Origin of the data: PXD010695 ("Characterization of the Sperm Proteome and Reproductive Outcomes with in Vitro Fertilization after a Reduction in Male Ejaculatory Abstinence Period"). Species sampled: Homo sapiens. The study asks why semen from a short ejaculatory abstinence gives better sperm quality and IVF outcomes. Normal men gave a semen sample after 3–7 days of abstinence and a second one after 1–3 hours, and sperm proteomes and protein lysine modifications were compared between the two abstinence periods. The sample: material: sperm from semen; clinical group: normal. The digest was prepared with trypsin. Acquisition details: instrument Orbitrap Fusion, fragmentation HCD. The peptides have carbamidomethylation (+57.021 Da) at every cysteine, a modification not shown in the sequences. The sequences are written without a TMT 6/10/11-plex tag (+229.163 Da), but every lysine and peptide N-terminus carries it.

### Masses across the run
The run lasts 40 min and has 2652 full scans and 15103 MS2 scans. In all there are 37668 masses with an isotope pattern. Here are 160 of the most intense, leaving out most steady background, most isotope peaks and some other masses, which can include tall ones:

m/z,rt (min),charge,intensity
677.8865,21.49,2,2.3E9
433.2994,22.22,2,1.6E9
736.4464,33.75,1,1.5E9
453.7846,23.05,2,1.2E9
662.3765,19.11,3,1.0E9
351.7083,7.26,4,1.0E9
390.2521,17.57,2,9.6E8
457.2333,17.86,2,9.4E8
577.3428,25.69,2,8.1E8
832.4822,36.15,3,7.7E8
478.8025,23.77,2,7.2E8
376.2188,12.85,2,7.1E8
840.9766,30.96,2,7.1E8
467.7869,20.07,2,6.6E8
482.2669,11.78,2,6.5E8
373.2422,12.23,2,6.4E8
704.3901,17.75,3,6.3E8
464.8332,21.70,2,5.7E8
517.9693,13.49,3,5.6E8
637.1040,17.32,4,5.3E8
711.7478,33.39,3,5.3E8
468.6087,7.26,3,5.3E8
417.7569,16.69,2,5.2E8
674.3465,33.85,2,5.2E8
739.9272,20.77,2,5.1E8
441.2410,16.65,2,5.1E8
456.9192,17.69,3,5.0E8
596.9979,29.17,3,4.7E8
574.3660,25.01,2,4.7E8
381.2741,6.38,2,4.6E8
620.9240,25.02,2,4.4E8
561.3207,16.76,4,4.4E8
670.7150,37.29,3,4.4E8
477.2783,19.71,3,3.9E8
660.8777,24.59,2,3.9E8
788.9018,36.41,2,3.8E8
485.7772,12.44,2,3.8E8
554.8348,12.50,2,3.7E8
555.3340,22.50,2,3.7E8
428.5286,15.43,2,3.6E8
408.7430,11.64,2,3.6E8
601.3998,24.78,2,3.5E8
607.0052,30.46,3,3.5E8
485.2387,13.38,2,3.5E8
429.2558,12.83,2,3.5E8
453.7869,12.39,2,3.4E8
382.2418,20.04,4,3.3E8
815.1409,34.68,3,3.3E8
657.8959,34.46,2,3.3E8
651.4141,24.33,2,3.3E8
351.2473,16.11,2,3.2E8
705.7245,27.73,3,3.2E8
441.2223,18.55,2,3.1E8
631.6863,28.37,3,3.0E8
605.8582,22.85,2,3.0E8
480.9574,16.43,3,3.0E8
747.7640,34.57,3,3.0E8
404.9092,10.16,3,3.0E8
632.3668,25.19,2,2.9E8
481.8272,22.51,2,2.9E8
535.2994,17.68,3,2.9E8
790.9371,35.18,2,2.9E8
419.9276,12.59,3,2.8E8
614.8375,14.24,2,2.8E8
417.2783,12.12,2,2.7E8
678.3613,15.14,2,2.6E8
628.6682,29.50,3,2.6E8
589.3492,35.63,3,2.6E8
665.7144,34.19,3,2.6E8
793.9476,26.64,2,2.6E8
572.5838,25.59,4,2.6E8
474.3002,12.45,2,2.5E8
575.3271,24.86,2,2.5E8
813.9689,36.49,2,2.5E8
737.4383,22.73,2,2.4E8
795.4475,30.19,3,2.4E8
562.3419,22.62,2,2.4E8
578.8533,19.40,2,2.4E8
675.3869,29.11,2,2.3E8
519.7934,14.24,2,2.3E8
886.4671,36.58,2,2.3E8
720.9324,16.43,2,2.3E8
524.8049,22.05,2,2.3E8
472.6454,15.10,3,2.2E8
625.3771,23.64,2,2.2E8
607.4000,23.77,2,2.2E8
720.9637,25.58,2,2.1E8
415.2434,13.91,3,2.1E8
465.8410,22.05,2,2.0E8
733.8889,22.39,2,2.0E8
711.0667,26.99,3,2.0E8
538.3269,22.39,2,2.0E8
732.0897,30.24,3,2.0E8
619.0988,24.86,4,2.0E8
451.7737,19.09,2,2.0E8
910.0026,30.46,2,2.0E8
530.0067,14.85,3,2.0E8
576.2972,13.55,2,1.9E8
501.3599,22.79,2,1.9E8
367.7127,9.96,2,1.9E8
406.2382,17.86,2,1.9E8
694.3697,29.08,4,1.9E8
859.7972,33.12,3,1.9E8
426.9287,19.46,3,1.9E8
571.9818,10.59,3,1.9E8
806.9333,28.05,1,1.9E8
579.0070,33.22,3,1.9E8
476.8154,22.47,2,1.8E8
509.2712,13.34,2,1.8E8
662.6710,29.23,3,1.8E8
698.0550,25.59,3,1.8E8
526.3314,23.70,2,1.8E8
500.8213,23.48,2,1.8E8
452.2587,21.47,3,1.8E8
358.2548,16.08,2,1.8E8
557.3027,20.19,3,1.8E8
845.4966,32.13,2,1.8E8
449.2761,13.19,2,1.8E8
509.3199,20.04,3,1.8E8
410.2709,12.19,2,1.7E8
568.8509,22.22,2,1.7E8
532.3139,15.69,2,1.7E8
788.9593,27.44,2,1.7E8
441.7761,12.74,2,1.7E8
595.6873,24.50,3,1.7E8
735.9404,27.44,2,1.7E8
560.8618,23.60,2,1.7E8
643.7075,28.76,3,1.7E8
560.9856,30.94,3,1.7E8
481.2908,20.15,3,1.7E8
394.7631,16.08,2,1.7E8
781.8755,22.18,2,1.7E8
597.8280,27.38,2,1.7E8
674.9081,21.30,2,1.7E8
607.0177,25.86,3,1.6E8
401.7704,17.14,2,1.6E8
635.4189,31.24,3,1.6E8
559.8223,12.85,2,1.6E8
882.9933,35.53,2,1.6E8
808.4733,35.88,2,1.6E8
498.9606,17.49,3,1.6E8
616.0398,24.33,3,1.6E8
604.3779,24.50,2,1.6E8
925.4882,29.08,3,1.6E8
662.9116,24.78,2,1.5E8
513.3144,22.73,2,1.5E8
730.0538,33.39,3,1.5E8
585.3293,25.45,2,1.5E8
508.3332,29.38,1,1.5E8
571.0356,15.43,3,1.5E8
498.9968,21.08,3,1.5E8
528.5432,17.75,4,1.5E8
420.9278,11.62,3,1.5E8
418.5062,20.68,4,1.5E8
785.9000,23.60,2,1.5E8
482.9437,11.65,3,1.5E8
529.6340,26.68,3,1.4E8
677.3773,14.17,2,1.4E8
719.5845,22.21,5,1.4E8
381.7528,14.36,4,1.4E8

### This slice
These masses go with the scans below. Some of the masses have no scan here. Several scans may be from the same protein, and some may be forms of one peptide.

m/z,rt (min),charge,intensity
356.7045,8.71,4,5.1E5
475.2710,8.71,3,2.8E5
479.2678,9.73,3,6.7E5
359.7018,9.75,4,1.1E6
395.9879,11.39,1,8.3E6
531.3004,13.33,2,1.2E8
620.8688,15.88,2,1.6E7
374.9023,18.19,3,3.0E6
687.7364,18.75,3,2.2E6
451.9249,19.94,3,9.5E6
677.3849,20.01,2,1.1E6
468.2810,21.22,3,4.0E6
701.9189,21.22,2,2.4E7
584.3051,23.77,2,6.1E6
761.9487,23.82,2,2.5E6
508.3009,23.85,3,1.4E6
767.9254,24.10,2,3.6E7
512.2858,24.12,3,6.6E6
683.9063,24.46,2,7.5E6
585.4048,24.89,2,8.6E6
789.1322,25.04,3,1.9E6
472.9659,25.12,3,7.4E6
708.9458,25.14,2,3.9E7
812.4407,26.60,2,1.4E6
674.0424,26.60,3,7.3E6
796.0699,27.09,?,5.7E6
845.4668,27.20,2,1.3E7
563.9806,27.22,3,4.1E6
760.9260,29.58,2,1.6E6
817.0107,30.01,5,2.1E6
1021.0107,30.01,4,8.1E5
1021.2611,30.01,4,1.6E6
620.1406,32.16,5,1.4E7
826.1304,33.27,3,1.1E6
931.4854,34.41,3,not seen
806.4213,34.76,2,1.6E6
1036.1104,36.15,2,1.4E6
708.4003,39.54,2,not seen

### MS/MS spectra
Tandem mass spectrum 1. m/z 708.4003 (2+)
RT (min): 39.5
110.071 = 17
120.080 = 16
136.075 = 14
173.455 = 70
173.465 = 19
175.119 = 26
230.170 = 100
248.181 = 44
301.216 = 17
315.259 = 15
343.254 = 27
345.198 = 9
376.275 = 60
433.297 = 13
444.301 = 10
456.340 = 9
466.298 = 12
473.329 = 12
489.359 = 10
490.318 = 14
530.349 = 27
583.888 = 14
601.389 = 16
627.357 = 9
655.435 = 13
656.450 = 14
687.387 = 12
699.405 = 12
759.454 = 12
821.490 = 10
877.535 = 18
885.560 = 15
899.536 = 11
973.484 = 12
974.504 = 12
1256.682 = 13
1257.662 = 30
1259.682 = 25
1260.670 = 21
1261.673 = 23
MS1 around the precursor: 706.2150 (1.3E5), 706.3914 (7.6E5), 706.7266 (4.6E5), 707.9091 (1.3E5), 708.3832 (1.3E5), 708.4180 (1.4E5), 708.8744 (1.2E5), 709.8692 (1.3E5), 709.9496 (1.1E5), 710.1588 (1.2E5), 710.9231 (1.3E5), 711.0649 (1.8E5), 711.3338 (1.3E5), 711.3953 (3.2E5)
Ranking: no confident match
Several fragments fit a peptide of similar m/z: ITLVSAAPGK, 2+, precursor 707.96. Ions: y1 (376.275) | y2 (433.297) | b2 (444.301) | y3 (530.349) | y4 (601.389) | b4 (656.450) | y6 (759.454) | b7 (885.560)

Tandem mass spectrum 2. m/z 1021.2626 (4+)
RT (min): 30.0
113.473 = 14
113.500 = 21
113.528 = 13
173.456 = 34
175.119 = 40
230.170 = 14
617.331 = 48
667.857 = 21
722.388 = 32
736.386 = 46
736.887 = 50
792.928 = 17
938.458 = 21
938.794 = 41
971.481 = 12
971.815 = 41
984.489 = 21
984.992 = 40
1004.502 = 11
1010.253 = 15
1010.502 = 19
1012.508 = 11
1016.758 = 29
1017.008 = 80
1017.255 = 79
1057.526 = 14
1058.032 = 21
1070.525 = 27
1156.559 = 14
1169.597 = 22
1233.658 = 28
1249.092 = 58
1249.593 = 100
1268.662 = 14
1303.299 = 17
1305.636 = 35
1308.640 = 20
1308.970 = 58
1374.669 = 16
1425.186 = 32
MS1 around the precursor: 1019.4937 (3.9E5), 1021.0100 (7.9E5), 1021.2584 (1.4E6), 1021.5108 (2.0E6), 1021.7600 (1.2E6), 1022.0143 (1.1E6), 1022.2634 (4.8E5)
Ranking:
1. LKECEDTHLGEEVDRNWNEVVTQQYLFDR via the M+1 peak - very likely
Peak assignments: y20²⁺ iso1 (1249.593) | parent-NH3⁴⁺ iso1 (1017.008) | parent-NH3⁴⁺ iso2 (1017.255) | y20²⁺ (1249.092) | b8²⁺ iso1 (736.887) | b6²⁺ (617.331) | b8²⁺ (736.386) | b20³⁺ iso1 (971.815) | b19³⁺ iso1 (938.794) | y15²⁺ iso1 (984.992) | y1 (175.119) | y21²⁺ (1305.636) | parent-NH3⁴⁺ (1016.758) | b6 (1233.658) | y8 (1070.525) | y9 (1169.597) | y15²⁺ (984.489) | b7²⁺ (667.857) | b19³⁺ (938.458) | b14²⁺ iso1 (1058.032) | b9²⁺ (792.928) | b14²⁺ (1057.526) | tag ion (230.170) | y10 (1268.662) | b20³⁺ (971.481) | b21³⁺ (1004.502)

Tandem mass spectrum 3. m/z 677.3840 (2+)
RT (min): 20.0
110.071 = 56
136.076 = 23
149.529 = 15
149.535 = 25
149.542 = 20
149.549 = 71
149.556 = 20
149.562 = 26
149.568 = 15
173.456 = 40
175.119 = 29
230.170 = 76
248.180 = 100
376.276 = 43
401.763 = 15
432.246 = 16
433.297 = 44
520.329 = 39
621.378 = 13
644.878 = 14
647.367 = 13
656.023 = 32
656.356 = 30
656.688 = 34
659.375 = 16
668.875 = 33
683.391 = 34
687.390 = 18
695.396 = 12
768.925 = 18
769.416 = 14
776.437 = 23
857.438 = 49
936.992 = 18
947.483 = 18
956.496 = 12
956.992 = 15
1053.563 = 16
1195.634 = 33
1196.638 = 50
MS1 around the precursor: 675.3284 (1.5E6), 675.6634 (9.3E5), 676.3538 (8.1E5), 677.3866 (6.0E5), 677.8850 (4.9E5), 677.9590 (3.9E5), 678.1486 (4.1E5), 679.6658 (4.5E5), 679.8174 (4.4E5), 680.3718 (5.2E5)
Ranking:
1. AMNLHVGNLR - very likely
Peak assignments: tag ion (230.170) | Imm-H (110.071) | parent-NH3²⁺ (668.875) | y1 (175.119) | y9 (1053.563) | b4 (659.375) | b2 (432.246) | y6 (695.396)

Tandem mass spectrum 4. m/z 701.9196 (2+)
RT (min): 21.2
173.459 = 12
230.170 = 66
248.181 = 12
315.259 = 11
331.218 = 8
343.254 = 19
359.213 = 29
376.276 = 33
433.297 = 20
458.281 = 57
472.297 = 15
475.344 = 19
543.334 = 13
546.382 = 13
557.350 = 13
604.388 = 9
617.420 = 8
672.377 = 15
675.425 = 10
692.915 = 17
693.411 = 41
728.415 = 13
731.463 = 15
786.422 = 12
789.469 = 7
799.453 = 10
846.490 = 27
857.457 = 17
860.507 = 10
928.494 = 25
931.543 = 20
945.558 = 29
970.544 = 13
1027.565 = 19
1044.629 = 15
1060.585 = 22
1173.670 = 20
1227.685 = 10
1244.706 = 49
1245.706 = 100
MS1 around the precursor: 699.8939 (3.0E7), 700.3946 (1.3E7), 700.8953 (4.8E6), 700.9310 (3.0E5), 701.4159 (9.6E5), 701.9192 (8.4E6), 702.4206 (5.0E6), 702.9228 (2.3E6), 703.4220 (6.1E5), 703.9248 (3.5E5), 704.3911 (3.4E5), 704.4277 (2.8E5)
Ranking:
1. LDVGNAEVK - near certain
Peak assignments: tag ion (230.170) | b2 (458.281) | parent-NH3²⁺ (693.411) | y1 (376.276) | y7 (945.558) | y6 (846.490) | b7 (928.494) | y8 (1060.585) | y2 (475.344) | b1 (343.254) | b8 (1027.565) | parent-H2O²⁺ (692.915) | b3 (557.350) | b5 (728.415) | a1 (315.259) | y4 (675.425) | b6 (799.453) | y3 (604.388) | y5 (789.469)

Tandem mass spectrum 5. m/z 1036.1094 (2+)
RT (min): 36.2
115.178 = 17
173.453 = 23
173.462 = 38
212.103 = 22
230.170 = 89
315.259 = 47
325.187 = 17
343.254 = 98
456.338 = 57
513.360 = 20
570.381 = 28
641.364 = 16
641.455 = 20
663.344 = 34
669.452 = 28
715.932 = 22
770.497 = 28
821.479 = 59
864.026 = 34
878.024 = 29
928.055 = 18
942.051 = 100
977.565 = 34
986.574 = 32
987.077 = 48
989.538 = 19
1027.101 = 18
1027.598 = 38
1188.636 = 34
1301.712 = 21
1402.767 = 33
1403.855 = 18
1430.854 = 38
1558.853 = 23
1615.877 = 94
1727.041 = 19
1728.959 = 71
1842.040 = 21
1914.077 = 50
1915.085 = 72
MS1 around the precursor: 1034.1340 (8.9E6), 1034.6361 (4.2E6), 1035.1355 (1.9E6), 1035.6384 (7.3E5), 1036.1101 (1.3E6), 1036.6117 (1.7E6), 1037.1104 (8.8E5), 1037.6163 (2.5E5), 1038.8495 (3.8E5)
Ranking: unknown

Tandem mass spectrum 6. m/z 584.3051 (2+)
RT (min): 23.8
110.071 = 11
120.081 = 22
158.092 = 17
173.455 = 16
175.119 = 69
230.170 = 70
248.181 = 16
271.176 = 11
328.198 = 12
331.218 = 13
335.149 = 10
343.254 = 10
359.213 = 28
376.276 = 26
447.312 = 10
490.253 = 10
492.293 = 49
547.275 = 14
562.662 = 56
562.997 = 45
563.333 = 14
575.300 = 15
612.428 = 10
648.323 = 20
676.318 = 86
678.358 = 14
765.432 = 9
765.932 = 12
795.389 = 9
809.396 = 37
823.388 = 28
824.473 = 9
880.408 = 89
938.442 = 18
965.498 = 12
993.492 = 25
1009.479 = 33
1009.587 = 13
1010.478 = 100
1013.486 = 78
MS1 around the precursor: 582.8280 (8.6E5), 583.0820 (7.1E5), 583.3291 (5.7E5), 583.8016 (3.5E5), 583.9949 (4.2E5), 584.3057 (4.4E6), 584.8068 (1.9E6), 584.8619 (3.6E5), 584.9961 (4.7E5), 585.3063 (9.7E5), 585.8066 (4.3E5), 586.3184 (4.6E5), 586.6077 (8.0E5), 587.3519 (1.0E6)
Ranking:
1. EMGEFGLR - near certain
Peak assignments: b6 (880.408) | b4 (676.318) | tag ion (230.170) | y1 (175.119) | y4 (492.293) | y7 (809.396) | b1 (359.213) | b5 (823.388) | b7 (993.492) | Imm-F (120.081) | a4 (648.323) | y1-NH3 (158.092) | parent-H2O²⁺ (575.300) | y6 (678.358) | b3 (547.275) | a1 (331.218) | y3-NH3 (328.198) | a7 (965.498) | y2-NH3 (271.176) | b2 (490.253) | a5 (795.389)

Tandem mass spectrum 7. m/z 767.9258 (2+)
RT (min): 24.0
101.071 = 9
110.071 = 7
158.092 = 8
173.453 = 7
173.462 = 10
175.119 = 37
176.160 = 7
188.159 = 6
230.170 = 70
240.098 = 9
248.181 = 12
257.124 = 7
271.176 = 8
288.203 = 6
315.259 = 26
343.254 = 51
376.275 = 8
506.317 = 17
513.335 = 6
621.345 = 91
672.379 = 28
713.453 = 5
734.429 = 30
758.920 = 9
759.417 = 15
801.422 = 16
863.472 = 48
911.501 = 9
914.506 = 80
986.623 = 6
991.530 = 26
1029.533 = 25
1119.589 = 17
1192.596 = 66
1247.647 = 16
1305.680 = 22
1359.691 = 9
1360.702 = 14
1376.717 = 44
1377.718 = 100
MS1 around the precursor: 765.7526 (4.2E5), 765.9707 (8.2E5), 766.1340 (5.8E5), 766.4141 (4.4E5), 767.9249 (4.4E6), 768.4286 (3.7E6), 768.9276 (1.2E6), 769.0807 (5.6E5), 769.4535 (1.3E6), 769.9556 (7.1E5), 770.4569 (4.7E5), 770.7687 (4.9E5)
Ranking:
1. LYDIEQQQIR - near certain
Peak assignments: b3 (621.345) | y7 (914.506) | tag ion (230.170) | y9 (1192.596) | b1 (343.254) | b5 (863.472) | y1 (175.119) | b4 (734.429) | y5 (672.379) | b6 (991.530) | a1 (315.259) | y8 (1029.533) | b7 (1119.589) | b2 (506.317) | y6 (801.422) | b8 (1247.647) | parent-NH3²⁺ (759.417) | Imm-Q (101.071) | parent-H2O²⁺ (758.920) | y2-NH3 (271.176) | y1-NH3 (158.092) | int QQ (257.124) | y2 (288.203)

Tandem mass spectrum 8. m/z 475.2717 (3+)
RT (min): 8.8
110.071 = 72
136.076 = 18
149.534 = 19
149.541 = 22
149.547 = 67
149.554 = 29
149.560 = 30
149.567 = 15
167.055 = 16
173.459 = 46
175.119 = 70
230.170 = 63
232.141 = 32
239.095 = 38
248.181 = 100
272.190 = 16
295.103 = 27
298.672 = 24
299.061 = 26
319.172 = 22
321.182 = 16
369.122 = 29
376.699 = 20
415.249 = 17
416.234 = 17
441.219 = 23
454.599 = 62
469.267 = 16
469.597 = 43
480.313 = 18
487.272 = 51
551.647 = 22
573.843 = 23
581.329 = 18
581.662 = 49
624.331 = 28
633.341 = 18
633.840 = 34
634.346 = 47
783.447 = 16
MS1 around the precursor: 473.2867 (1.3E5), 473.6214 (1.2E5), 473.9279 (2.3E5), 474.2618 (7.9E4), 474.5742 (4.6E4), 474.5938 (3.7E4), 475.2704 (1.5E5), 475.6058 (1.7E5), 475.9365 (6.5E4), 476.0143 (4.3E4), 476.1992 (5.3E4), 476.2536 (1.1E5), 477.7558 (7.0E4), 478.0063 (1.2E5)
Ranking:
1. GEAHQEVLRR - near certain
Peak assignments: Imm-H (110.071) | y1 (175.119) | tag ion (230.170) | b3 (487.272) | parent-NH3³⁺ (469.597) | b4 (624.331) | b6²⁺ (441.219) | b5²⁺ (376.699) | b2 (416.234) | y7²⁺ (469.267) | y4²⁺ (272.190) | y6-NH3 (783.447)

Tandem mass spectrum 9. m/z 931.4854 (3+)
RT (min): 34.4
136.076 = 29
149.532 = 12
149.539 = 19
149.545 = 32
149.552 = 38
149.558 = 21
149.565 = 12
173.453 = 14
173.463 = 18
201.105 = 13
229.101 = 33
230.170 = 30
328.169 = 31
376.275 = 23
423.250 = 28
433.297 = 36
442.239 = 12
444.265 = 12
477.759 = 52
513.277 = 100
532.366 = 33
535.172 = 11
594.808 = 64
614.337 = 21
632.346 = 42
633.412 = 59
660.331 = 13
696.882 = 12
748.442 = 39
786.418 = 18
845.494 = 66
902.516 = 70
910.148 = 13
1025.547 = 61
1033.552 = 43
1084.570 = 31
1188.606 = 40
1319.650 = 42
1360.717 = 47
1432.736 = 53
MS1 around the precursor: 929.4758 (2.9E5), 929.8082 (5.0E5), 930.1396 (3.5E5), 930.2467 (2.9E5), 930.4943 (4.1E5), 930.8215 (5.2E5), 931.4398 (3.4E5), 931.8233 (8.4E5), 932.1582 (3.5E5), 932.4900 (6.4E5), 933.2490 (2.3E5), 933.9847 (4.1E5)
Ranking:
1. VDSTPGPAAYMLPMVMGPN[Deamidated]TVGK - near certain
Peak assignments: y7 (902.516) | y6 (845.494) | b9 (1025.547) | y4 (633.412) | b12 (1432.736) | y11 (1360.717) | y8 (1033.552) | b4 (632.346) | b11 (1319.650) | b10 (1188.606) | y5 (748.442) | y2 (433.297) | int PM (229.101) | y3 (532.366) | int PMV (328.169) | tag ion (230.170) | Imm-Y (136.076) | y6²⁺ (423.250) | y1 (376.275) | b4-H2O (614.337) | b6 (786.418) | int PM-CO (201.105) | b2 (444.265)

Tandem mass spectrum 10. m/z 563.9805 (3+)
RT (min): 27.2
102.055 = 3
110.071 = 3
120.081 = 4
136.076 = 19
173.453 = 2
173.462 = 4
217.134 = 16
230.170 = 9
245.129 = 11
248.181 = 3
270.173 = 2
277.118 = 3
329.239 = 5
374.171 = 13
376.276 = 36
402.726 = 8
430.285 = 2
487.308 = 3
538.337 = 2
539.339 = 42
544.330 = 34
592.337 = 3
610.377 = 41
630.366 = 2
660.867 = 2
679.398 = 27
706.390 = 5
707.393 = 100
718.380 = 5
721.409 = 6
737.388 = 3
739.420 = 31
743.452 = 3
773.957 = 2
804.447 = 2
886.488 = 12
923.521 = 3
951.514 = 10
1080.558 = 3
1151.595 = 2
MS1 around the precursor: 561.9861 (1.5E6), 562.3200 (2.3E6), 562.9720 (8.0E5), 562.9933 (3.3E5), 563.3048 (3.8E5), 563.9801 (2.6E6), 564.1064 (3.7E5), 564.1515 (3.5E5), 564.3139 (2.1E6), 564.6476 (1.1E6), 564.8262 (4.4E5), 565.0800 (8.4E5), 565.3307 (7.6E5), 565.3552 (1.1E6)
Ranking:
1. VTGGYPFEAYK - near certain
Peak assignments: b5 (707.393) | y2 (539.339) | y3 (610.377) | y1 (376.276) | b4 (544.330) | y4 (739.420) | a5 (679.398) | Imm-Y (136.076) | int PF-CO (217.134) | int PFE (374.171) | y5 (886.488) | int PF (245.129) | b7 (951.514) | tag ion (230.170) | y4-H2O (721.409) | b1 (329.239) | Imm-F (120.081) | a7 (923.521) | b3 (487.308) | Imm-E (102.055) | b8 (1080.558) | int FE (277.118) | y2²⁺ (270.173) | b6 (804.447) | b9 (1151.595) | b2 (430.285)

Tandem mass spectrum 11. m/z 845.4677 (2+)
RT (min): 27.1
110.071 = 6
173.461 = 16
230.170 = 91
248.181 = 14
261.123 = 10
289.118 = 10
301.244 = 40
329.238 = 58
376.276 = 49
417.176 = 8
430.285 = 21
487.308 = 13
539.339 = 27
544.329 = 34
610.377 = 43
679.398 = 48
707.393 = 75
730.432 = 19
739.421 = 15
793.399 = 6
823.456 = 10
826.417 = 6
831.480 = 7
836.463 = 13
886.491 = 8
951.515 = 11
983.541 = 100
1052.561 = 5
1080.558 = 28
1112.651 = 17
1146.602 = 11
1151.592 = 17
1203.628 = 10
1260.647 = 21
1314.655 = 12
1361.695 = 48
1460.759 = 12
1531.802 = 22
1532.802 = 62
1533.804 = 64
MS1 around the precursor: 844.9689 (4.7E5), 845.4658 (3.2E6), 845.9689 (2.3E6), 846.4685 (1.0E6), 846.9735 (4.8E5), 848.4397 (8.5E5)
The same neutral mass as scan 10, in a different charge state and at about the same time. Recurring here: that scan's b7, b8, b9, y1, y2, y3, y4 and y5.
Ranking:
1. VTGGYPFEAYK - near certain
Peak assignments: y6 (983.541) | tag ion (230.170) | b5 (707.393) | b1 (329.238) | y1 (376.276) | a5 (679.398) | y10 (1361.695) | y3 (610.377) | a1 (301.244) | b4 (544.329) | b8 (1080.558) | y2 (539.339) | b2 (430.285) | y9 (1260.647) | b9 (1151.592) | y4 (739.421) | b3 (487.308) | parent-H2O²⁺ (836.463) | b10 (1314.655) | y7 (1146.602) | b7 (951.515) | y8 (1203.628) | int YP (261.123) | y5 (886.491) | a8 (1052.561)

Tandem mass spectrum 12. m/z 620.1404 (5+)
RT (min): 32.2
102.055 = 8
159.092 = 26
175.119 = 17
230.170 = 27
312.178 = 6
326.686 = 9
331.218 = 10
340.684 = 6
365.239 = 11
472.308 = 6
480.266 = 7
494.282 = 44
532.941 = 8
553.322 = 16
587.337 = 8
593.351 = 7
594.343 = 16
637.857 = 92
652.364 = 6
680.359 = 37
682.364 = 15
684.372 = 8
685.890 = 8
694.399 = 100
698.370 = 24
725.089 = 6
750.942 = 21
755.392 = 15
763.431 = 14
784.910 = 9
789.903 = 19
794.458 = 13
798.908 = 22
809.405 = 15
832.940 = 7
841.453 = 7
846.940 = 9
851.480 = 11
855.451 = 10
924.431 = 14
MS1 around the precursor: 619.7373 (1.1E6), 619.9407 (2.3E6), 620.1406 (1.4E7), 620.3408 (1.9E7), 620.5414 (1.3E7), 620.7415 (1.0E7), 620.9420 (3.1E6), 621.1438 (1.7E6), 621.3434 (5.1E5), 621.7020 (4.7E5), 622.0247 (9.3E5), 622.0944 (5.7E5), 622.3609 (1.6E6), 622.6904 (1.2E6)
Ranking: no peptide assigned

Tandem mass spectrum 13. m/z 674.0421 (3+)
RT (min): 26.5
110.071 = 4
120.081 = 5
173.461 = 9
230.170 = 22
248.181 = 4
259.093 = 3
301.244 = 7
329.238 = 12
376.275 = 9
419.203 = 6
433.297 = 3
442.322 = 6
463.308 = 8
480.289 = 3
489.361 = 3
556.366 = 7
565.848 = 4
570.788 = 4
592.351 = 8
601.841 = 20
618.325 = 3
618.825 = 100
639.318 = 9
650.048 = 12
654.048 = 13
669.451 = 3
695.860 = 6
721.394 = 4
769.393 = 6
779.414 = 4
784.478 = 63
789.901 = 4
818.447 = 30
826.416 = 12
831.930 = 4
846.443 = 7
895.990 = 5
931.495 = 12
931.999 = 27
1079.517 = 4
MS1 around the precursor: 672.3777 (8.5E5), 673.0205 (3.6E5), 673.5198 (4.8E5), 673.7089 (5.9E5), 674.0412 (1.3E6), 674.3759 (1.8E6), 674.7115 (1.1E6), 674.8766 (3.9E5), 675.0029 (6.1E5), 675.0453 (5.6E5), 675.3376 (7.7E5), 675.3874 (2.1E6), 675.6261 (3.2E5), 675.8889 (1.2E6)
Ranking:
1. VINIDFRDPEESK - near certain
Peak assignments: y8²⁺ (618.825) | b5 (784.478) | y5 (818.447) | tag ion (230.170) | b8²⁺ (601.841) | b1 (329.238) | y1 (376.275) | y2 (463.308) | y3 (592.351) | b3 (556.366) | a1 (301.244) | y12²⁺ (846.443) | b2 (442.322) | int DFR (419.203) | Imm-F (120.081) | y11²⁺ (789.901) | b11²⁺ (779.414) | y4 (721.394) | b4 (669.451) | int EE (259.093)

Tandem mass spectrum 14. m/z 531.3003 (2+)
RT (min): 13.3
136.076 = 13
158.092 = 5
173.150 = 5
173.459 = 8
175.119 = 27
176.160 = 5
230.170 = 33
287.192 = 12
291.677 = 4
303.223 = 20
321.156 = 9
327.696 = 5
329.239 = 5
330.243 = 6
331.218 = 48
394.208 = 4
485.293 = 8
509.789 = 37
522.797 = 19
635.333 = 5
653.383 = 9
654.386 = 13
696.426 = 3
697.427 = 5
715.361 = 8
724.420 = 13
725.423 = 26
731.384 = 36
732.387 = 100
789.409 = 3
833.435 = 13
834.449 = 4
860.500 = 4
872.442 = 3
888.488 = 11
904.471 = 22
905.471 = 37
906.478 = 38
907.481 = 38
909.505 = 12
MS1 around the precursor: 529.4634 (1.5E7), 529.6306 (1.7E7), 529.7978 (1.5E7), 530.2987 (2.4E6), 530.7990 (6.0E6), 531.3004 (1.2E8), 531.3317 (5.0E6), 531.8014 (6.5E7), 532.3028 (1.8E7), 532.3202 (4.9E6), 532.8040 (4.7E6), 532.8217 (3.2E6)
Ranking:
1. TPGPAAYR - near certain
Peak assignments: b1 (331.218) | y7 (731.384) | tag ion (230.170) | y1 (175.119) | a1 (303.223) | b6 (724.420) | Imm-Y (136.076) | b5 (653.383) | y2-NH3 (321.156) | b3 (485.293) | y1-NH3 (158.092) | int PGPAA (394.208) | a6 (696.426)

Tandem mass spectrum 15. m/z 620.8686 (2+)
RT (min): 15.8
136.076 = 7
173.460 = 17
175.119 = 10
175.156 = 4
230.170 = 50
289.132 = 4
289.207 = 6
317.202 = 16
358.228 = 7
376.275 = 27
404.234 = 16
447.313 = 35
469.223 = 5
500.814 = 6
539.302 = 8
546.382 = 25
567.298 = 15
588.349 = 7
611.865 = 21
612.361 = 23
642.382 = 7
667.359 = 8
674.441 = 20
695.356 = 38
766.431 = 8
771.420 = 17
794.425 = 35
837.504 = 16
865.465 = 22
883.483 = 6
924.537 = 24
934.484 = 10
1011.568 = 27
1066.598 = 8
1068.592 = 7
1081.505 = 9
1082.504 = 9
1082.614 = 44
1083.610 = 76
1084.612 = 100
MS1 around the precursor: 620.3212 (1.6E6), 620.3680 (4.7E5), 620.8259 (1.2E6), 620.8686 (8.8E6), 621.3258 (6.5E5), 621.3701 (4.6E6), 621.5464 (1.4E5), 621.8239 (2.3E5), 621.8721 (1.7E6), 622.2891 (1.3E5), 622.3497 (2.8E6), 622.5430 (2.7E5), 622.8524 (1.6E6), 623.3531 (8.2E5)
Ranking:
1. SSYQVAK - near certain
Peak assignments: tag ion (230.170) | b4 (695.356) | y2 (447.313) | b5 (794.425) | y1 (376.275) | y3 (546.382) | y6 (924.537) | parent-NH3²⁺ (612.361) | b6 (865.465) | parent-H2O²⁺ (611.865) | y4 (674.441) | b2 (404.234) | b1 (317.202) | y5 (837.504) | b3 (567.298) | a5 (766.431) | a4 (667.359) | a3 (539.302) | Imm-Y (136.076) | a1 (289.207)

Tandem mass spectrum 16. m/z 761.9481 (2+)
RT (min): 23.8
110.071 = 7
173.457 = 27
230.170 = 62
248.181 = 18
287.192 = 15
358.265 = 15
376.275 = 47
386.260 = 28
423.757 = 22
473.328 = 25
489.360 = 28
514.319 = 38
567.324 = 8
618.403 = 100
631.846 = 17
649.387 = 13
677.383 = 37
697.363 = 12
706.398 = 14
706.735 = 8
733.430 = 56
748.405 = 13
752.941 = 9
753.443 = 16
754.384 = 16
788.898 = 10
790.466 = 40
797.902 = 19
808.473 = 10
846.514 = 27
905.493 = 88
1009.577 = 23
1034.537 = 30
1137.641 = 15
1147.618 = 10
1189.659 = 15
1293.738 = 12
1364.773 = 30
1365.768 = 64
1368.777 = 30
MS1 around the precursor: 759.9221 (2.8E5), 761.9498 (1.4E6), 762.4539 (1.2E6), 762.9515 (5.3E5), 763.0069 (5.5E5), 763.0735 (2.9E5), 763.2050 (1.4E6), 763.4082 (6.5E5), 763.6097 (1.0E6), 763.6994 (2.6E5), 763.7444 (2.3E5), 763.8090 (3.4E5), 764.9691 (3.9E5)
Ranking:
1. GVQYLN[Deamidated]EIK - near certain
Peak assignments: y3 (618.403) | b6 (905.493) | tag ion (230.170) | y4 (733.430) | y1 (376.275) | b5 (790.466) | b3 (514.319) | b4 (677.383) | b7 (1034.537) | b2 (386.260) | y2 (489.360) | y5 (846.514) | y6 (1009.577) | y5²⁺ (423.757) | parent-H2O²⁺ iso1 (753.443) | b1 (287.192) | y7 (1137.641) | a2 (358.265) | a4 (649.387) | b8 (1147.618) | parent-H2O²⁺ (752.941)

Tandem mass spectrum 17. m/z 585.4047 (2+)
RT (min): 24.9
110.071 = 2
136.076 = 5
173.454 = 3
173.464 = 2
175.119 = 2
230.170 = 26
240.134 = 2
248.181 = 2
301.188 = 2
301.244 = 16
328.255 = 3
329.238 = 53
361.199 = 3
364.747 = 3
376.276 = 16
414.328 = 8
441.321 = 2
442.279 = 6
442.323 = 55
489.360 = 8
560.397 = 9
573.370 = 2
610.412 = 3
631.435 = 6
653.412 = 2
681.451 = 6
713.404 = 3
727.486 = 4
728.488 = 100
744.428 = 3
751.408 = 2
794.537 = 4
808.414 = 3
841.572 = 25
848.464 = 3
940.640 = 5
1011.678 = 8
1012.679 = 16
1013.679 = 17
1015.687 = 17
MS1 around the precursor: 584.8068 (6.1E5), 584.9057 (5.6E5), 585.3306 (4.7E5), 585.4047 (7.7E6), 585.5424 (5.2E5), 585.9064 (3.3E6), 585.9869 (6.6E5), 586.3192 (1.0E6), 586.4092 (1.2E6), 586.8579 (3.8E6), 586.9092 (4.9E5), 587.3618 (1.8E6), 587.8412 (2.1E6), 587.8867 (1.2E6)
Ranking:
1. VIPAALK - near certain
Peak assignments: y5 (728.488) | b2 (442.323) | b1 (329.238) | tag ion (230.170) | y6 (841.572) | y1 (376.276) | a1 (301.244) | y3 (560.397) | y2 (489.360) | a2 (414.328) | y4 (631.435) | b5 (681.451) | b6 (794.537) | b4 (610.412) | y5²⁺ (364.747) | int PAA (240.134)

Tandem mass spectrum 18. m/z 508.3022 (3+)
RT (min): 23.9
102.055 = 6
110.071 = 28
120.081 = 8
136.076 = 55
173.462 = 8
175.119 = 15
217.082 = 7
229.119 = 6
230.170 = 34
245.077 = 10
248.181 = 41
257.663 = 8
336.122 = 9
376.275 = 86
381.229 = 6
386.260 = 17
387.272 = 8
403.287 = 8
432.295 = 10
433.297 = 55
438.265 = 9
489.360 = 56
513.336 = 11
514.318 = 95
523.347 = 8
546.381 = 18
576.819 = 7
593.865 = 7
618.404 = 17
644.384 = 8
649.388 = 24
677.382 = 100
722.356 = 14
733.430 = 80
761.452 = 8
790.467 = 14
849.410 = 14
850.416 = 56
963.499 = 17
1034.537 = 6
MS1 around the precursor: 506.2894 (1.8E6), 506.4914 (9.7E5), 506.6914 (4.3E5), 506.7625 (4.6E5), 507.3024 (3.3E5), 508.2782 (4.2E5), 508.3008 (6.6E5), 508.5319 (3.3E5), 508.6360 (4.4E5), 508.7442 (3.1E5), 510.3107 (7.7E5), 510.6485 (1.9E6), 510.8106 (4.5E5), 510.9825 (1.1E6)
Same neutral mass as scan 16, in a different charge state and at about the same time. Shared peaks include that scan's b3, b4, b5, b7, y1, y2, y3 and y4.
Ranking:
1. GVQYLN[Deamidated]EIK - near certain
Peak assignments: b4 (677.382) | b3 (514.318) | y1 (376.275) | y4 (733.430) | y2 (489.360) | Imm-Y (136.076) | tag ion (230.170) | a4 (649.388) | b2 (386.260) | y3 (618.404) | b5 (790.467) | int N[Deamidated]E (245.077) | int N[Deamidated]E-CO (217.082) | b7 (1034.537) | Imm-E (102.055) | int LN[Deamidated] (229.119)

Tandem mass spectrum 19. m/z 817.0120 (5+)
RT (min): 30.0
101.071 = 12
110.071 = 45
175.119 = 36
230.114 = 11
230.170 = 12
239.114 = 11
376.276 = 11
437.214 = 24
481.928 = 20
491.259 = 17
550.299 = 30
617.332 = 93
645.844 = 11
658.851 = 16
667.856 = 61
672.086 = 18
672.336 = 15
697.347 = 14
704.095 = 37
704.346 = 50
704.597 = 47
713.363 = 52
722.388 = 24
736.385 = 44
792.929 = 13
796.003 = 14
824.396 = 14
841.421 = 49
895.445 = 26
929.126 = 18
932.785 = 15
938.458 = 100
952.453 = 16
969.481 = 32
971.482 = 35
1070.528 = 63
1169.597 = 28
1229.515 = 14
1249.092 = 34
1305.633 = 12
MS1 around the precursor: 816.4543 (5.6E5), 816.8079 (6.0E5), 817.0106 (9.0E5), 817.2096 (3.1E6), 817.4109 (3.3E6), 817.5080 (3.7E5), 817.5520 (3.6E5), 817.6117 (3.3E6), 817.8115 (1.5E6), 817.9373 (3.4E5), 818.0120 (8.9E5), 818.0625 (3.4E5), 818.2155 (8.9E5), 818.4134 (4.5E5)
Ranking:
1. LKECEDTHLGEEVDRNWNEVVTQQYLFDR - near certain
Peak assignments: b19³⁺ (938.458) | b6²⁺ (617.332) | y8 (1070.528) | b7²⁺ (667.856) | y5 (713.363) | y6 (841.421) | Imm-H (110.071) | b8²⁺ (736.385) | y1 (175.119) | b20³⁺ (971.482) | y20²⁺ (1249.092) | y7 (969.481) | y4 (550.299) | y9 (1169.597) | b18³⁺ (895.445) | y3 (437.214) | b8³⁺ (491.259) | b7-H2O²⁺ (658.851) | y7-NH3 (952.453) | y6-NH3 (824.396) | b9²⁺ (792.929) | y21²⁺ (1305.633) | tag ion (230.170) | Imm-Q (101.071) | int TH (239.114) | int TQ (230.114)

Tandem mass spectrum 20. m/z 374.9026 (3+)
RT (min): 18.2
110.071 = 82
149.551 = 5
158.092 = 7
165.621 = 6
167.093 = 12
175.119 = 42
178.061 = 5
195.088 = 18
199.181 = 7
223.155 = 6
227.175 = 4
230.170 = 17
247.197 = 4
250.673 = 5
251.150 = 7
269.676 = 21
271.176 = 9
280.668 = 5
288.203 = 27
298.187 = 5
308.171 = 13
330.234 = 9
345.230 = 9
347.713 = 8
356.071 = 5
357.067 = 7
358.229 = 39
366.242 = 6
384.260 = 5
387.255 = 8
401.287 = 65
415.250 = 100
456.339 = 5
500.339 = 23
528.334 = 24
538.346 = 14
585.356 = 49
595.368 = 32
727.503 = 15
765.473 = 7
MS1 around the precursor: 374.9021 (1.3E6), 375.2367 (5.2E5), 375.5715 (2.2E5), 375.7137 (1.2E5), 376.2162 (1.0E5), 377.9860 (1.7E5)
Ranking:
1. QGIGHLLR - near certain
Peak assignments: b2 (415.250) | Imm-H (110.071) | y3 (401.287) | b4 (585.356) | y1 (175.119) | b1 (358.229) | y5 (595.368) | y2 (288.203) | b3 (528.334) | a3 (500.339) | y4²⁺ (269.676) | int GH (195.088) | tag ion (230.170) | y4 (538.346) | int IGH (308.171) | int GH-CO (167.093) | a1 (330.234) | y2-NH3 (271.176) | a2 (387.255) | int HL (251.150) | int LL-CO (199.181) | y7 (765.473) | y1-NH3 (158.092) | int HL-CO (223.155) | y5²⁺ (298.187) | y3-NH3 (384.260) | int LL (227.175)

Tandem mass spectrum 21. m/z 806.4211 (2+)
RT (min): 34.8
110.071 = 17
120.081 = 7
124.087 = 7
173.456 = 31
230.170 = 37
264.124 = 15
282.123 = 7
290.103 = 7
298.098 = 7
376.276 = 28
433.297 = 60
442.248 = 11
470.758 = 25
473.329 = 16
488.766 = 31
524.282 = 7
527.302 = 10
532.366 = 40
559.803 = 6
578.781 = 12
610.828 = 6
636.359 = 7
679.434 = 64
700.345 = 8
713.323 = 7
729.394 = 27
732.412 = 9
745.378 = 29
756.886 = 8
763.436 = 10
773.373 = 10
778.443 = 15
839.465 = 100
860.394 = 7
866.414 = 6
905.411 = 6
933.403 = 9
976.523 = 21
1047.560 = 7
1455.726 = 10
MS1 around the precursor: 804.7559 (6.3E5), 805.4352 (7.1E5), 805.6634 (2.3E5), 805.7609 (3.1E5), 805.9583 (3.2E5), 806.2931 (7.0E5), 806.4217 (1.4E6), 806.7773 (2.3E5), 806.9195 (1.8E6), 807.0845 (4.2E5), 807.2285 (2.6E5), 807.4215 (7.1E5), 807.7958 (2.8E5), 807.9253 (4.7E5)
Ranking: not identified

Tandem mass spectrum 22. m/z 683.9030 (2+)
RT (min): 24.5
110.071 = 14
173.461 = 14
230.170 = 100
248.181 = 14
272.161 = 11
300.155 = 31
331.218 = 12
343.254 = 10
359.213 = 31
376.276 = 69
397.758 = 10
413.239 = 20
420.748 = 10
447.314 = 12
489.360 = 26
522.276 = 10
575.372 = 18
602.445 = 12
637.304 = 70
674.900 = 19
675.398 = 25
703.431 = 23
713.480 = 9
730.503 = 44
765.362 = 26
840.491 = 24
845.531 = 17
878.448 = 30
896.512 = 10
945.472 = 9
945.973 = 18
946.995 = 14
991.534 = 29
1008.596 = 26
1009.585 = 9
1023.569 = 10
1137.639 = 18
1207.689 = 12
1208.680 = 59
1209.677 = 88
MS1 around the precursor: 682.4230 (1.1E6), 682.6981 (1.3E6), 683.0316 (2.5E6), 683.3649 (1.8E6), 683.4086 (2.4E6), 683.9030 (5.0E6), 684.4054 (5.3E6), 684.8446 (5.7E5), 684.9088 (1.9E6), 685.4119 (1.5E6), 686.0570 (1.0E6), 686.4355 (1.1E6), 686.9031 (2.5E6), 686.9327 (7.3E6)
Ranking:
1. EYDQLLK - near certain
Peak assignments: tag ion (230.170) | b3 (637.304) | y1 (376.276) | y4 (730.503) | b1 (359.213) | b5 (878.448) | b6 (991.534) | b4 (765.362) | y2 (489.360) | y6 (1008.596) | parent-H2O²⁺ iso1 (675.398) | parent-H2O²⁺ (674.900) | y5 (845.531) | y3 (602.445) | a1 (331.218) | b2 (522.276) | y4-NH3 (713.480)

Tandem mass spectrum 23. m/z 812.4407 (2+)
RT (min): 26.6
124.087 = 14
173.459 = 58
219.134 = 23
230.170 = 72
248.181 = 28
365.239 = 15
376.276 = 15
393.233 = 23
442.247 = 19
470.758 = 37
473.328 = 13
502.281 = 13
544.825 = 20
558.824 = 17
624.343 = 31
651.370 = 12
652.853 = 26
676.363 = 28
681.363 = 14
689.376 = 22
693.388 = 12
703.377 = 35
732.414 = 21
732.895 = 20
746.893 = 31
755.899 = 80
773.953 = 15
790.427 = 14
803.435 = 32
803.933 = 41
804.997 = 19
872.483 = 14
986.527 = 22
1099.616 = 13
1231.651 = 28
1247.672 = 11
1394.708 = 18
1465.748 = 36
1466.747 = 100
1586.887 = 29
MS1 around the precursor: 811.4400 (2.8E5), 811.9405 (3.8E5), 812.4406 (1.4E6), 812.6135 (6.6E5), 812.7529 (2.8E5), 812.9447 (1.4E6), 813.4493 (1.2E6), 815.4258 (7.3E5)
Ranking:
1. YSGRPVNLMGTSL - near certain
Peak assignments: tag ion (230.170) | parent-NH3²⁺ (803.933) | b11²⁺ (703.377) | parent-H2O²⁺ (803.435) | b9²⁺ (624.343) | b12²⁺ (746.893) | b4-NH3 (676.363) | y12 (1231.651) | b10²⁺ (652.853) | b1 (393.233) | y2 (219.134) | b7-NH3 (986.527) | b8²⁺ (558.824) | a1 (365.239) | b6-NH3 (872.483) | b8-NH3 (1099.616) | b7²⁺ (502.281) | b4 (693.388) | b9 (1247.672)

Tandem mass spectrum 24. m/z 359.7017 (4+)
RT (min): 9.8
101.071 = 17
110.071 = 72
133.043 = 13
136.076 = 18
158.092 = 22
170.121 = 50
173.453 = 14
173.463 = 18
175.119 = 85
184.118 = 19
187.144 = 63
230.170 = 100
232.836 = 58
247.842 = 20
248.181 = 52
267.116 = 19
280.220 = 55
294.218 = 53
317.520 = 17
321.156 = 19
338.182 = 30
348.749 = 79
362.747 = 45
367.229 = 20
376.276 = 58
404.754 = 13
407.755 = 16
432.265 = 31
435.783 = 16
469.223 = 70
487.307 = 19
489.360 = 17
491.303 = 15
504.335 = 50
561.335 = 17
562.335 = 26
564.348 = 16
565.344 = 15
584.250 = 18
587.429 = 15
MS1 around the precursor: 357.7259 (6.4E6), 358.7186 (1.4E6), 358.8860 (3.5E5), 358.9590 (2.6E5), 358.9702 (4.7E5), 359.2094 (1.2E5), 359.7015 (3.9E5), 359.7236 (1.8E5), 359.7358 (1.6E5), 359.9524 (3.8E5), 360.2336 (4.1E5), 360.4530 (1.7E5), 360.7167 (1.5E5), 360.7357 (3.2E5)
Ranking:
1. KHQN[Deamidated]MYR - near certain
Peak assignments: tag ion (230.170) | y1 (175.119) | Imm-H (110.071) | y3 (469.223) | b1²⁺ (294.218) | b2²⁺ (362.747) | y2 (338.182) | y1-NH3 (158.092) | y2-NH3 (321.156) | y4 (584.250) | Imm-Y (136.076) | Imm-Q (101.071) | b1 (587.429)

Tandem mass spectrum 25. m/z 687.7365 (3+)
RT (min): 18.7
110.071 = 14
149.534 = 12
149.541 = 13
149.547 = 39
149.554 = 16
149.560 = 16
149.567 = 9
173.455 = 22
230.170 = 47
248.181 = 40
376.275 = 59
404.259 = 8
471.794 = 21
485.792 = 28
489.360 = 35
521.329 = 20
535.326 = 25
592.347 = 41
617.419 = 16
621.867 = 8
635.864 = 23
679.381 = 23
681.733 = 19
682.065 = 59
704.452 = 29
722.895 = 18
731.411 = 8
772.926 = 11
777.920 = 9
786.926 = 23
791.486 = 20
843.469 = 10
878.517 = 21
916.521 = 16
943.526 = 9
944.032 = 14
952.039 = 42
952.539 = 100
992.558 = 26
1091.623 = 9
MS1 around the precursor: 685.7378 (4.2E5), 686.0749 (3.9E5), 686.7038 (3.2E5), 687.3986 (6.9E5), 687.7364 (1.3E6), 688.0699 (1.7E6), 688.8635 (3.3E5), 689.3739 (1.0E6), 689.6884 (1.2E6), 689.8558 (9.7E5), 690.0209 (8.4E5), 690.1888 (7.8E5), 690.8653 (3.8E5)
Ranking:
1. YKGYVNSSSQIK - near certain
Peak assignments: y1 (376.275) | parent-NH3³⁺ (682.065) | tag ion (230.170) | b6²⁺ (592.347) | y2 (489.360) | y4 (704.452) | b4²⁺ (485.792) | y7 (992.558) | b5²⁺ (535.326) | b8²⁺ (679.381) | b7²⁺ (635.864) | b10²⁺ (786.926) | y6 (878.517) | y5 (791.486) | parent-H2O³⁺ (681.733) | b9²⁺ (722.895) | y3 (617.419) | b11²⁺ (843.469) | b10-H2O²⁺ (777.920) | y8 (1091.623) | b3²⁺ (404.259)

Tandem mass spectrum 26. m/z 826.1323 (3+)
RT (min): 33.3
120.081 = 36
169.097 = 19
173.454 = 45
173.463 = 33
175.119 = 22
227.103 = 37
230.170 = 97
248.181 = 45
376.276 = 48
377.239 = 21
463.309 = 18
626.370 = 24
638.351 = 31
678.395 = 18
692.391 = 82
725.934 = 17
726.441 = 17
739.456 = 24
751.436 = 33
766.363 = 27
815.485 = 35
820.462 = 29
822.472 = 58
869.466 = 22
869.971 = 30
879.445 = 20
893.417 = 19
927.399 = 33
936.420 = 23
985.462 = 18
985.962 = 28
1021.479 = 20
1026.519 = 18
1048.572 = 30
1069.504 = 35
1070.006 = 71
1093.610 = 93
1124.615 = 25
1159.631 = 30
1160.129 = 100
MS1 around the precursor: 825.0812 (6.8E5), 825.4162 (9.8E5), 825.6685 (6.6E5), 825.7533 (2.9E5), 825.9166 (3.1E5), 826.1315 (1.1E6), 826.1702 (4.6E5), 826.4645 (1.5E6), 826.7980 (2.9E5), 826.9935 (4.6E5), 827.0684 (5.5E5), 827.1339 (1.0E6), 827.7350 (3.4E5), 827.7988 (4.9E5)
Ranking:
1. FMEELFKPQELYSK - near certain
Peak assignments: tag ion (230.170) | y7 (1093.610) | b7²⁺ (692.391) | y1 (376.276) | Imm-F (120.081) | b10²⁺ iso1 (869.971) | parent-NH3³⁺ (820.462) | b4 (766.363) | y3 (626.370) | y4 (739.456) | b10²⁺ (869.466) | b1 (377.239) | b5 (879.445) | b6 (1026.519) | y2 (463.309) | y8²⁺ iso1 (726.441) | y8²⁺ (725.934)

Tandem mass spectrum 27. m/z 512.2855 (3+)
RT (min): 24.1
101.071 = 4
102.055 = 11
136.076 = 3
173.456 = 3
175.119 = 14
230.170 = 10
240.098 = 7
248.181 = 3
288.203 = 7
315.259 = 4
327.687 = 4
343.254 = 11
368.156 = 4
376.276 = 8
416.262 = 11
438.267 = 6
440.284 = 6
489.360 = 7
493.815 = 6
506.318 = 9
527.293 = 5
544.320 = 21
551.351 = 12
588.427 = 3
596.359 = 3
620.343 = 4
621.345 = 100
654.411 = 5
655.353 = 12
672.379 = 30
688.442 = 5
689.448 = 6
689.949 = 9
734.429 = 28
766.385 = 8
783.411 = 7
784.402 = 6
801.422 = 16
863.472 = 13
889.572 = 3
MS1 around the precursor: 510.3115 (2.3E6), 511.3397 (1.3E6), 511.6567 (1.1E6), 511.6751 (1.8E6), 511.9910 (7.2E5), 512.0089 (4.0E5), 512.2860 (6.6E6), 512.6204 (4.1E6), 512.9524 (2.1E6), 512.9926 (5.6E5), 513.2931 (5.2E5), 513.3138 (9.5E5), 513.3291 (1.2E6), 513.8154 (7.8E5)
The same neutral mass as scan 7, in a different charge state and at about the same time. Shared peaks include scan 7's b2, b3, b4, b5, y1, y2, y5 and y6.
Ranking:
1. LYDIEQQQIR - near certain
Peak assignments: b3 (621.345) | y5 (672.379) | b4 (734.429) | y4 (544.320) | y6 (801.422) | y1 (175.119) | b5 (863.472) | y5-NH3 (655.353) | y3 (416.262) | b1 (343.254) | Imm-E (102.055) | tag ion (230.170) | b2 (506.318) | y6-H2O (783.411) | y2 (288.203) | y6-NH3 (784.402) | y4-NH3 (527.293) | a1 (315.259) | Imm-Q (101.071) | Imm-Y (136.076)

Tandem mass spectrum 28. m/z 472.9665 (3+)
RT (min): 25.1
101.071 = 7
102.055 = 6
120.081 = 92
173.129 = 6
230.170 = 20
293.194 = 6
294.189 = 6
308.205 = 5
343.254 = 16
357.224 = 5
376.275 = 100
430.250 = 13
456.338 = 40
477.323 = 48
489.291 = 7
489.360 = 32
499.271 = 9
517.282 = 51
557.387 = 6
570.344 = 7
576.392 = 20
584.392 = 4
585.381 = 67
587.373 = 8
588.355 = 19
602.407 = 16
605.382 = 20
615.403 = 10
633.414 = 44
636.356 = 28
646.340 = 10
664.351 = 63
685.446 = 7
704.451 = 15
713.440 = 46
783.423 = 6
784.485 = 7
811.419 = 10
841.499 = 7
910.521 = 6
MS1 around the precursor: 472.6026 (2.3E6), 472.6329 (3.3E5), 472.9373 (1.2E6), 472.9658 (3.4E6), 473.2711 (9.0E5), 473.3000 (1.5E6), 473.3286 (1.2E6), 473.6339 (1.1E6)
Ranking:
1. LLEQAGSLK - near certain
Peak assignments: y1 (376.275) | b3 (585.381) | b4 (713.440) | y4 (633.414) | b2 (456.338) | y2 (489.360) | y3 (576.392) | tag ion (230.170) | b1 (343.254) | y5 (704.451) | y4-H2O (615.403) | b6 (841.499) | a4 (685.446) | Imm-Q (101.071) | a3 (557.387) | b7-H2O (910.521) | Imm-E (102.055) | y4-H2O²⁺ (308.205)
Likely co-fragmented peptide: AESFFQTK, 3+, precursor 472.60. Ions: b2 (430.250) | y2 (477.323) | b3 (517.282) | y3 (605.382) | b4 (664.351) | b5 (811.419)

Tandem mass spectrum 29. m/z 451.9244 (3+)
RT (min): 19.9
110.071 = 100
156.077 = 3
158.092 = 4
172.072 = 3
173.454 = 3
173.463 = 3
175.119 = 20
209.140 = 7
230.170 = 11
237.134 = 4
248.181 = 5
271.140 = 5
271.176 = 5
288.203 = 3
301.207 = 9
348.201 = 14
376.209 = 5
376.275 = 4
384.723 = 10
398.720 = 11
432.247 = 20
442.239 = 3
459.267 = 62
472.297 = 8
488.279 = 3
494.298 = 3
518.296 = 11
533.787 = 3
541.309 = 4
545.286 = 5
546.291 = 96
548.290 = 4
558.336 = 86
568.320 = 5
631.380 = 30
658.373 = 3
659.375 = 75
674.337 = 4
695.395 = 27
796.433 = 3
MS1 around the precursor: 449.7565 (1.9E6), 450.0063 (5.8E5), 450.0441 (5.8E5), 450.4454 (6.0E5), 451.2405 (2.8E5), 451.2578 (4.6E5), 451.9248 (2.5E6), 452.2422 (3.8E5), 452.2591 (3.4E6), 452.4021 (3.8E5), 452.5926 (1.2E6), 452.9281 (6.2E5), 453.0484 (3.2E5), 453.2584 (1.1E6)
Same neutral mass as scan 3, in a different charge state and at about the same time. Shared peaks include scan 3's b2, b4, y1 and y6.
Ranking:
1. AMNLHVGNLR - near certain
Peak assignments: Imm-H (110.071) | b3 (546.291) | y5 (558.336) | b4 (659.375) | y4 (459.267) | a4 (631.380) | y6 (695.395) | y1 (175.119) | b2 (432.247) | y6²⁺ (348.201) | a3 (518.296) | tag ion (230.170) | b5²⁺ (398.720) | b1 (301.207) | int HV-CO (209.140) | y2-NH3 (271.176) | int VGN (271.140) | y5-NH3 (541.309) | y1-NH3 (158.092) | int HV (237.134) | b8²⁺ (533.787) | y2 (288.203) | y4-NH3 (442.239) | int GN (172.072) | b5 (796.433)

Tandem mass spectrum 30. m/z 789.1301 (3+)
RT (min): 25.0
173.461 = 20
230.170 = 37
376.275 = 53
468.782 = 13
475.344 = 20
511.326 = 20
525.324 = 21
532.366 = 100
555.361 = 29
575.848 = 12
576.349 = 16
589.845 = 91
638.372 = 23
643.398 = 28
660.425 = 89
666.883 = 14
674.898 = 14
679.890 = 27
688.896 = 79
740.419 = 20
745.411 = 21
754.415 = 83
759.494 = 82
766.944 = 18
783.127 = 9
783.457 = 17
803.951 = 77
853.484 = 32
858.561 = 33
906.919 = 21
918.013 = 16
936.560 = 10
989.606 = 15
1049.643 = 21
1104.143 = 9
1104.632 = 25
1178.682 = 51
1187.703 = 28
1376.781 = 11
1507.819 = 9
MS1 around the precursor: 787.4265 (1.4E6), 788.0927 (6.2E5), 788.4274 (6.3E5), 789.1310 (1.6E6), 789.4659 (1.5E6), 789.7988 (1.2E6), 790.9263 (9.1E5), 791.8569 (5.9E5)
Ranking:
1. EKYGIEPTMVVQGVK - near certain
Peak assignments: y3 (532.366) | b6²⁺ (589.845) | y4 (660.425) | b9²⁺ (754.415) | y5 (759.494) | b8²⁺ (688.896) | b10²⁺ (803.951) | y1 (376.275) | b6 (1178.682) | tag ion (230.170) | y6 (858.561) | b11²⁺ (853.484) | y9 (1187.703) | y4-NH3 (643.398) | b8-H2O²⁺ (679.890) | b7²⁺ (638.372) | b5 (1049.643) | b9-H2O²⁺ (745.411) | b5²⁺ (525.324) | y2 (475.344) | parent-NH3³⁺ (783.457) | y7 (989.606) | b4²⁺ (468.782) | b8 (1376.781) | b4 (936.560) | b9 (1507.819) | parent-H2O³⁺ (783.127)

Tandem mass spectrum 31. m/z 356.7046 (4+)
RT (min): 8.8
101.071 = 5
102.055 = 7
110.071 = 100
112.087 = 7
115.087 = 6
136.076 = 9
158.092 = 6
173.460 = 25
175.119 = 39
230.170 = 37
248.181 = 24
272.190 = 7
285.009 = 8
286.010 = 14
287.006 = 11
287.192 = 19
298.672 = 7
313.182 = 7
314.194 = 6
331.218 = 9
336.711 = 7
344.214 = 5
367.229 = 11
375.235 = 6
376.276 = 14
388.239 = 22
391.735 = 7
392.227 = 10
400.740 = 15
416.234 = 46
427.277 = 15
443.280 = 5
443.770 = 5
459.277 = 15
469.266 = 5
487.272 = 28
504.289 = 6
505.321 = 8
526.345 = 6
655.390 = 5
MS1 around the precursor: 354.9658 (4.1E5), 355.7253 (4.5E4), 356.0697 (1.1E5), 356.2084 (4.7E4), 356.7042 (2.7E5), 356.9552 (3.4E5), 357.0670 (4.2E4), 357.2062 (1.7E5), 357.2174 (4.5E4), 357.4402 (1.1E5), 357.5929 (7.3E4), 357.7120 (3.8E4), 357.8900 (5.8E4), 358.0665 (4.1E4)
The same neutral mass as scan 8, at another charge and at about the same time. Recurring here: scan 8's b2, b3, y1, y4²⁺ and y7²⁺.
Ranking:
1. GEAHQEVLRR - near certain
Peak assignments: Imm-H (110.071) | b2 (416.234) | y1 (175.119) | tag ion (230.170) | b3 (487.272) | a2 (388.239) | b1 (287.192) | a3 (459.277) | y3-NH3 (427.277) | y6²⁺ (400.740) | y6-NH3²⁺ (392.227) | y2 (331.218) | y7³⁺ (313.182) | Imm-R-NH3 (112.087) | y5²⁺ (336.711) | y4²⁺ (272.190) | Imm-E (102.055) | y6-H2O²⁺ (391.735) | y4-NH3 (526.345) | y2-NH3 (314.194) | y1-NH3 (158.092) | Imm-Q (101.071) | y7²⁺ (469.266) | y5-NH3 (655.390)

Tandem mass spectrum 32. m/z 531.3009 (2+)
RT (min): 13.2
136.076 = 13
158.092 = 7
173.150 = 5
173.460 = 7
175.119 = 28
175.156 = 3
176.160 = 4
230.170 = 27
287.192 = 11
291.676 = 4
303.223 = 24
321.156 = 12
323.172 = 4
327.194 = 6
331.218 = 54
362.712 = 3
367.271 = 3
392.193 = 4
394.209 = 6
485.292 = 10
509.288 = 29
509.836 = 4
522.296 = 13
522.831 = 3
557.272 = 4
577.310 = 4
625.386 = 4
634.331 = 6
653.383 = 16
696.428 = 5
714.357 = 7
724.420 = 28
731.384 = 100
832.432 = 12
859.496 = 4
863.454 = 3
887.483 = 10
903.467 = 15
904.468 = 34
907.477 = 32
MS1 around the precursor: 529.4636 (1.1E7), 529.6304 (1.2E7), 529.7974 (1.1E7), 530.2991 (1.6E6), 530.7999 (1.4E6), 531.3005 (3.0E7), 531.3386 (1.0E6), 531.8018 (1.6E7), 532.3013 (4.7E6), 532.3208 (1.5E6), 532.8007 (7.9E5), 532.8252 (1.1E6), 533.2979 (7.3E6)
The same precursor as scan 14 and at about the same time. Shared peaks include scan 14's b1, b3, b5, b6, y1 and y7.
Ranking:
1. TPGPAAYR - near certain
Peak assignments: y7 (731.384) | b1 (331.218) | b6 (724.420) | y1 (175.119) | tag ion (230.170) | a1 (303.223) | b5 (653.383) | parent-H2O²⁺ (522.296) | Imm-Y (136.076) | y2-NH3 (321.156) | b3 (485.292) | b7 (887.483) | y7-NH3 (714.357) | y1-NH3 (158.092) | int PGPAA (394.209) | y6 (634.331) | a6 (696.428) | y3-NH3 (392.193) | int PGPAAY (557.272) | int PGPA (323.172) | a5 (625.386) | y5 (577.310)

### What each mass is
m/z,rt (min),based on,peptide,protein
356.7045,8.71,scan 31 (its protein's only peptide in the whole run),GEAHQEVLRR,ZDHHC2 (rests on one peptide)
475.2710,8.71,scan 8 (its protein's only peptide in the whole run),GEAHQEVLRR,ZDHHC2 (rests on one peptide)
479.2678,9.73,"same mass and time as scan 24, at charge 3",KHQN[Deamidated]MYR,CPT1B
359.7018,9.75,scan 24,KHQN[Deamidated]MYR,CPT1B
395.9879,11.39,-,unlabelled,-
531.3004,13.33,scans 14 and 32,TPGPAAYR,CIMAP1A
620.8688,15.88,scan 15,SSYQVAK,CPT1B
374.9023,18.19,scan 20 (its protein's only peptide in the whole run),QGIGHLLR,SPART (rests on one peptide)
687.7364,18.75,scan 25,YKGYVNSSSQIK,WDR44
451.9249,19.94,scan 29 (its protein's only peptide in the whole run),AMNLHVGNLR,PTPN23 (rests on one peptide)
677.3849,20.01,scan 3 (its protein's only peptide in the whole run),AMNLHVGNLR,PTPN23 (rests on one peptide)
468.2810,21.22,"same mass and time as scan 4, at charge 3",LDVGNAEVK,BCAP31
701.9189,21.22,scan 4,LDVGNAEVK,BCAP31
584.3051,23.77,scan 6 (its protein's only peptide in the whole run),EMGEFGLR,ALDH1A2 (rests on one peptide)
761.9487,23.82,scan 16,GVQYLN[Deamidated]EIK,EEF2
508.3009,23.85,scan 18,GVQYLN[Deamidated]EIK,EEF2
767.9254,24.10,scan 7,LYDIEQQQIR,CRYL1
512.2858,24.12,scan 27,LYDIEQQQIR,CRYL1
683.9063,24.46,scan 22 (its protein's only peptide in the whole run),EYDQLLK,BCAP29 (rests on one peptide)
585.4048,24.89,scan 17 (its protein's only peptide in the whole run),VIPAALK,HDHD5 (rests on one peptide)
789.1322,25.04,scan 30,EKYGIEPTMVVQGVK,UBA6
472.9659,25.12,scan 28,LLEQAGSLK,CRYL1
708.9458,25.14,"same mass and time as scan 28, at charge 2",LLEQAGSLK,CRYL1
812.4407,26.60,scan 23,YSGRPVNLMGTSL,CDK5RAP3
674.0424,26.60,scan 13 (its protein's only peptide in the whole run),VINIDFRDPEESK,PREP (rests on one peptide)
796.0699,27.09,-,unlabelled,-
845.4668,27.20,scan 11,VTGGYPFEAYK,UBA6
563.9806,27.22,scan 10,VTGGYPFEAYK,UBA6
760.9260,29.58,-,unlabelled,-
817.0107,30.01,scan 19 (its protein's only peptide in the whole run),LKECEDTHLGEEVDRNWNEVVTQQYLFDR,NRDC (rests on one peptide)
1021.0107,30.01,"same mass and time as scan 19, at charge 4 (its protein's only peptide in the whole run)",LKECEDTHLGEEVDRNWNEVVTQQYLFDR,NRDC (rests on one peptide)
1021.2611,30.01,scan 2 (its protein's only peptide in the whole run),LKECEDTHLGEEVDRNWNEVVTQQYLFDR via the M+1 peak,NRDC (rests on one peptide)
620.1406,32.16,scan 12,unlabelled,-
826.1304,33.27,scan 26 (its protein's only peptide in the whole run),FMEELFKPQELYSK,OSCP1 (rests on one peptide)
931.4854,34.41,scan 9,VDSTPGPAAYMLPMVMGPN[Deamidated]TVGK,CIMAP1A
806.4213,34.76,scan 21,unlabelled,-
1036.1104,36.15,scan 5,unlabelled,-
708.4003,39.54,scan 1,unlabelled,-

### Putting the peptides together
- Scans 7, 27 and 28: 2 peptides of Lambda-crystallin homolog (CRYL1, Q9Y2S2). These scans cover residues 34-43 and 55-63 of its 319 residues.
- Scans 9, 14 and 32: 2 peptides of Ciliary microtubule associated protein 1A (CIMAP1A, Q96PU9). These scans cover residues 133-155 and 179-186 of its 254 residues.
- Scans 10, 11 and 30: 2 peptides of Ubiquitin-like modifier-activating enzyme 6 (UBA6, A0AVT1). These scans cover residues 912-922 and 977-991 of its 1052 residues.
- Scans 15 and 24: 2 peptides of Carnitine O-palmitoyltransferase 1, muscle isoform (CPT1B, Q92523). These scans cover residues 532-538 and 639-645 of its 772 residues.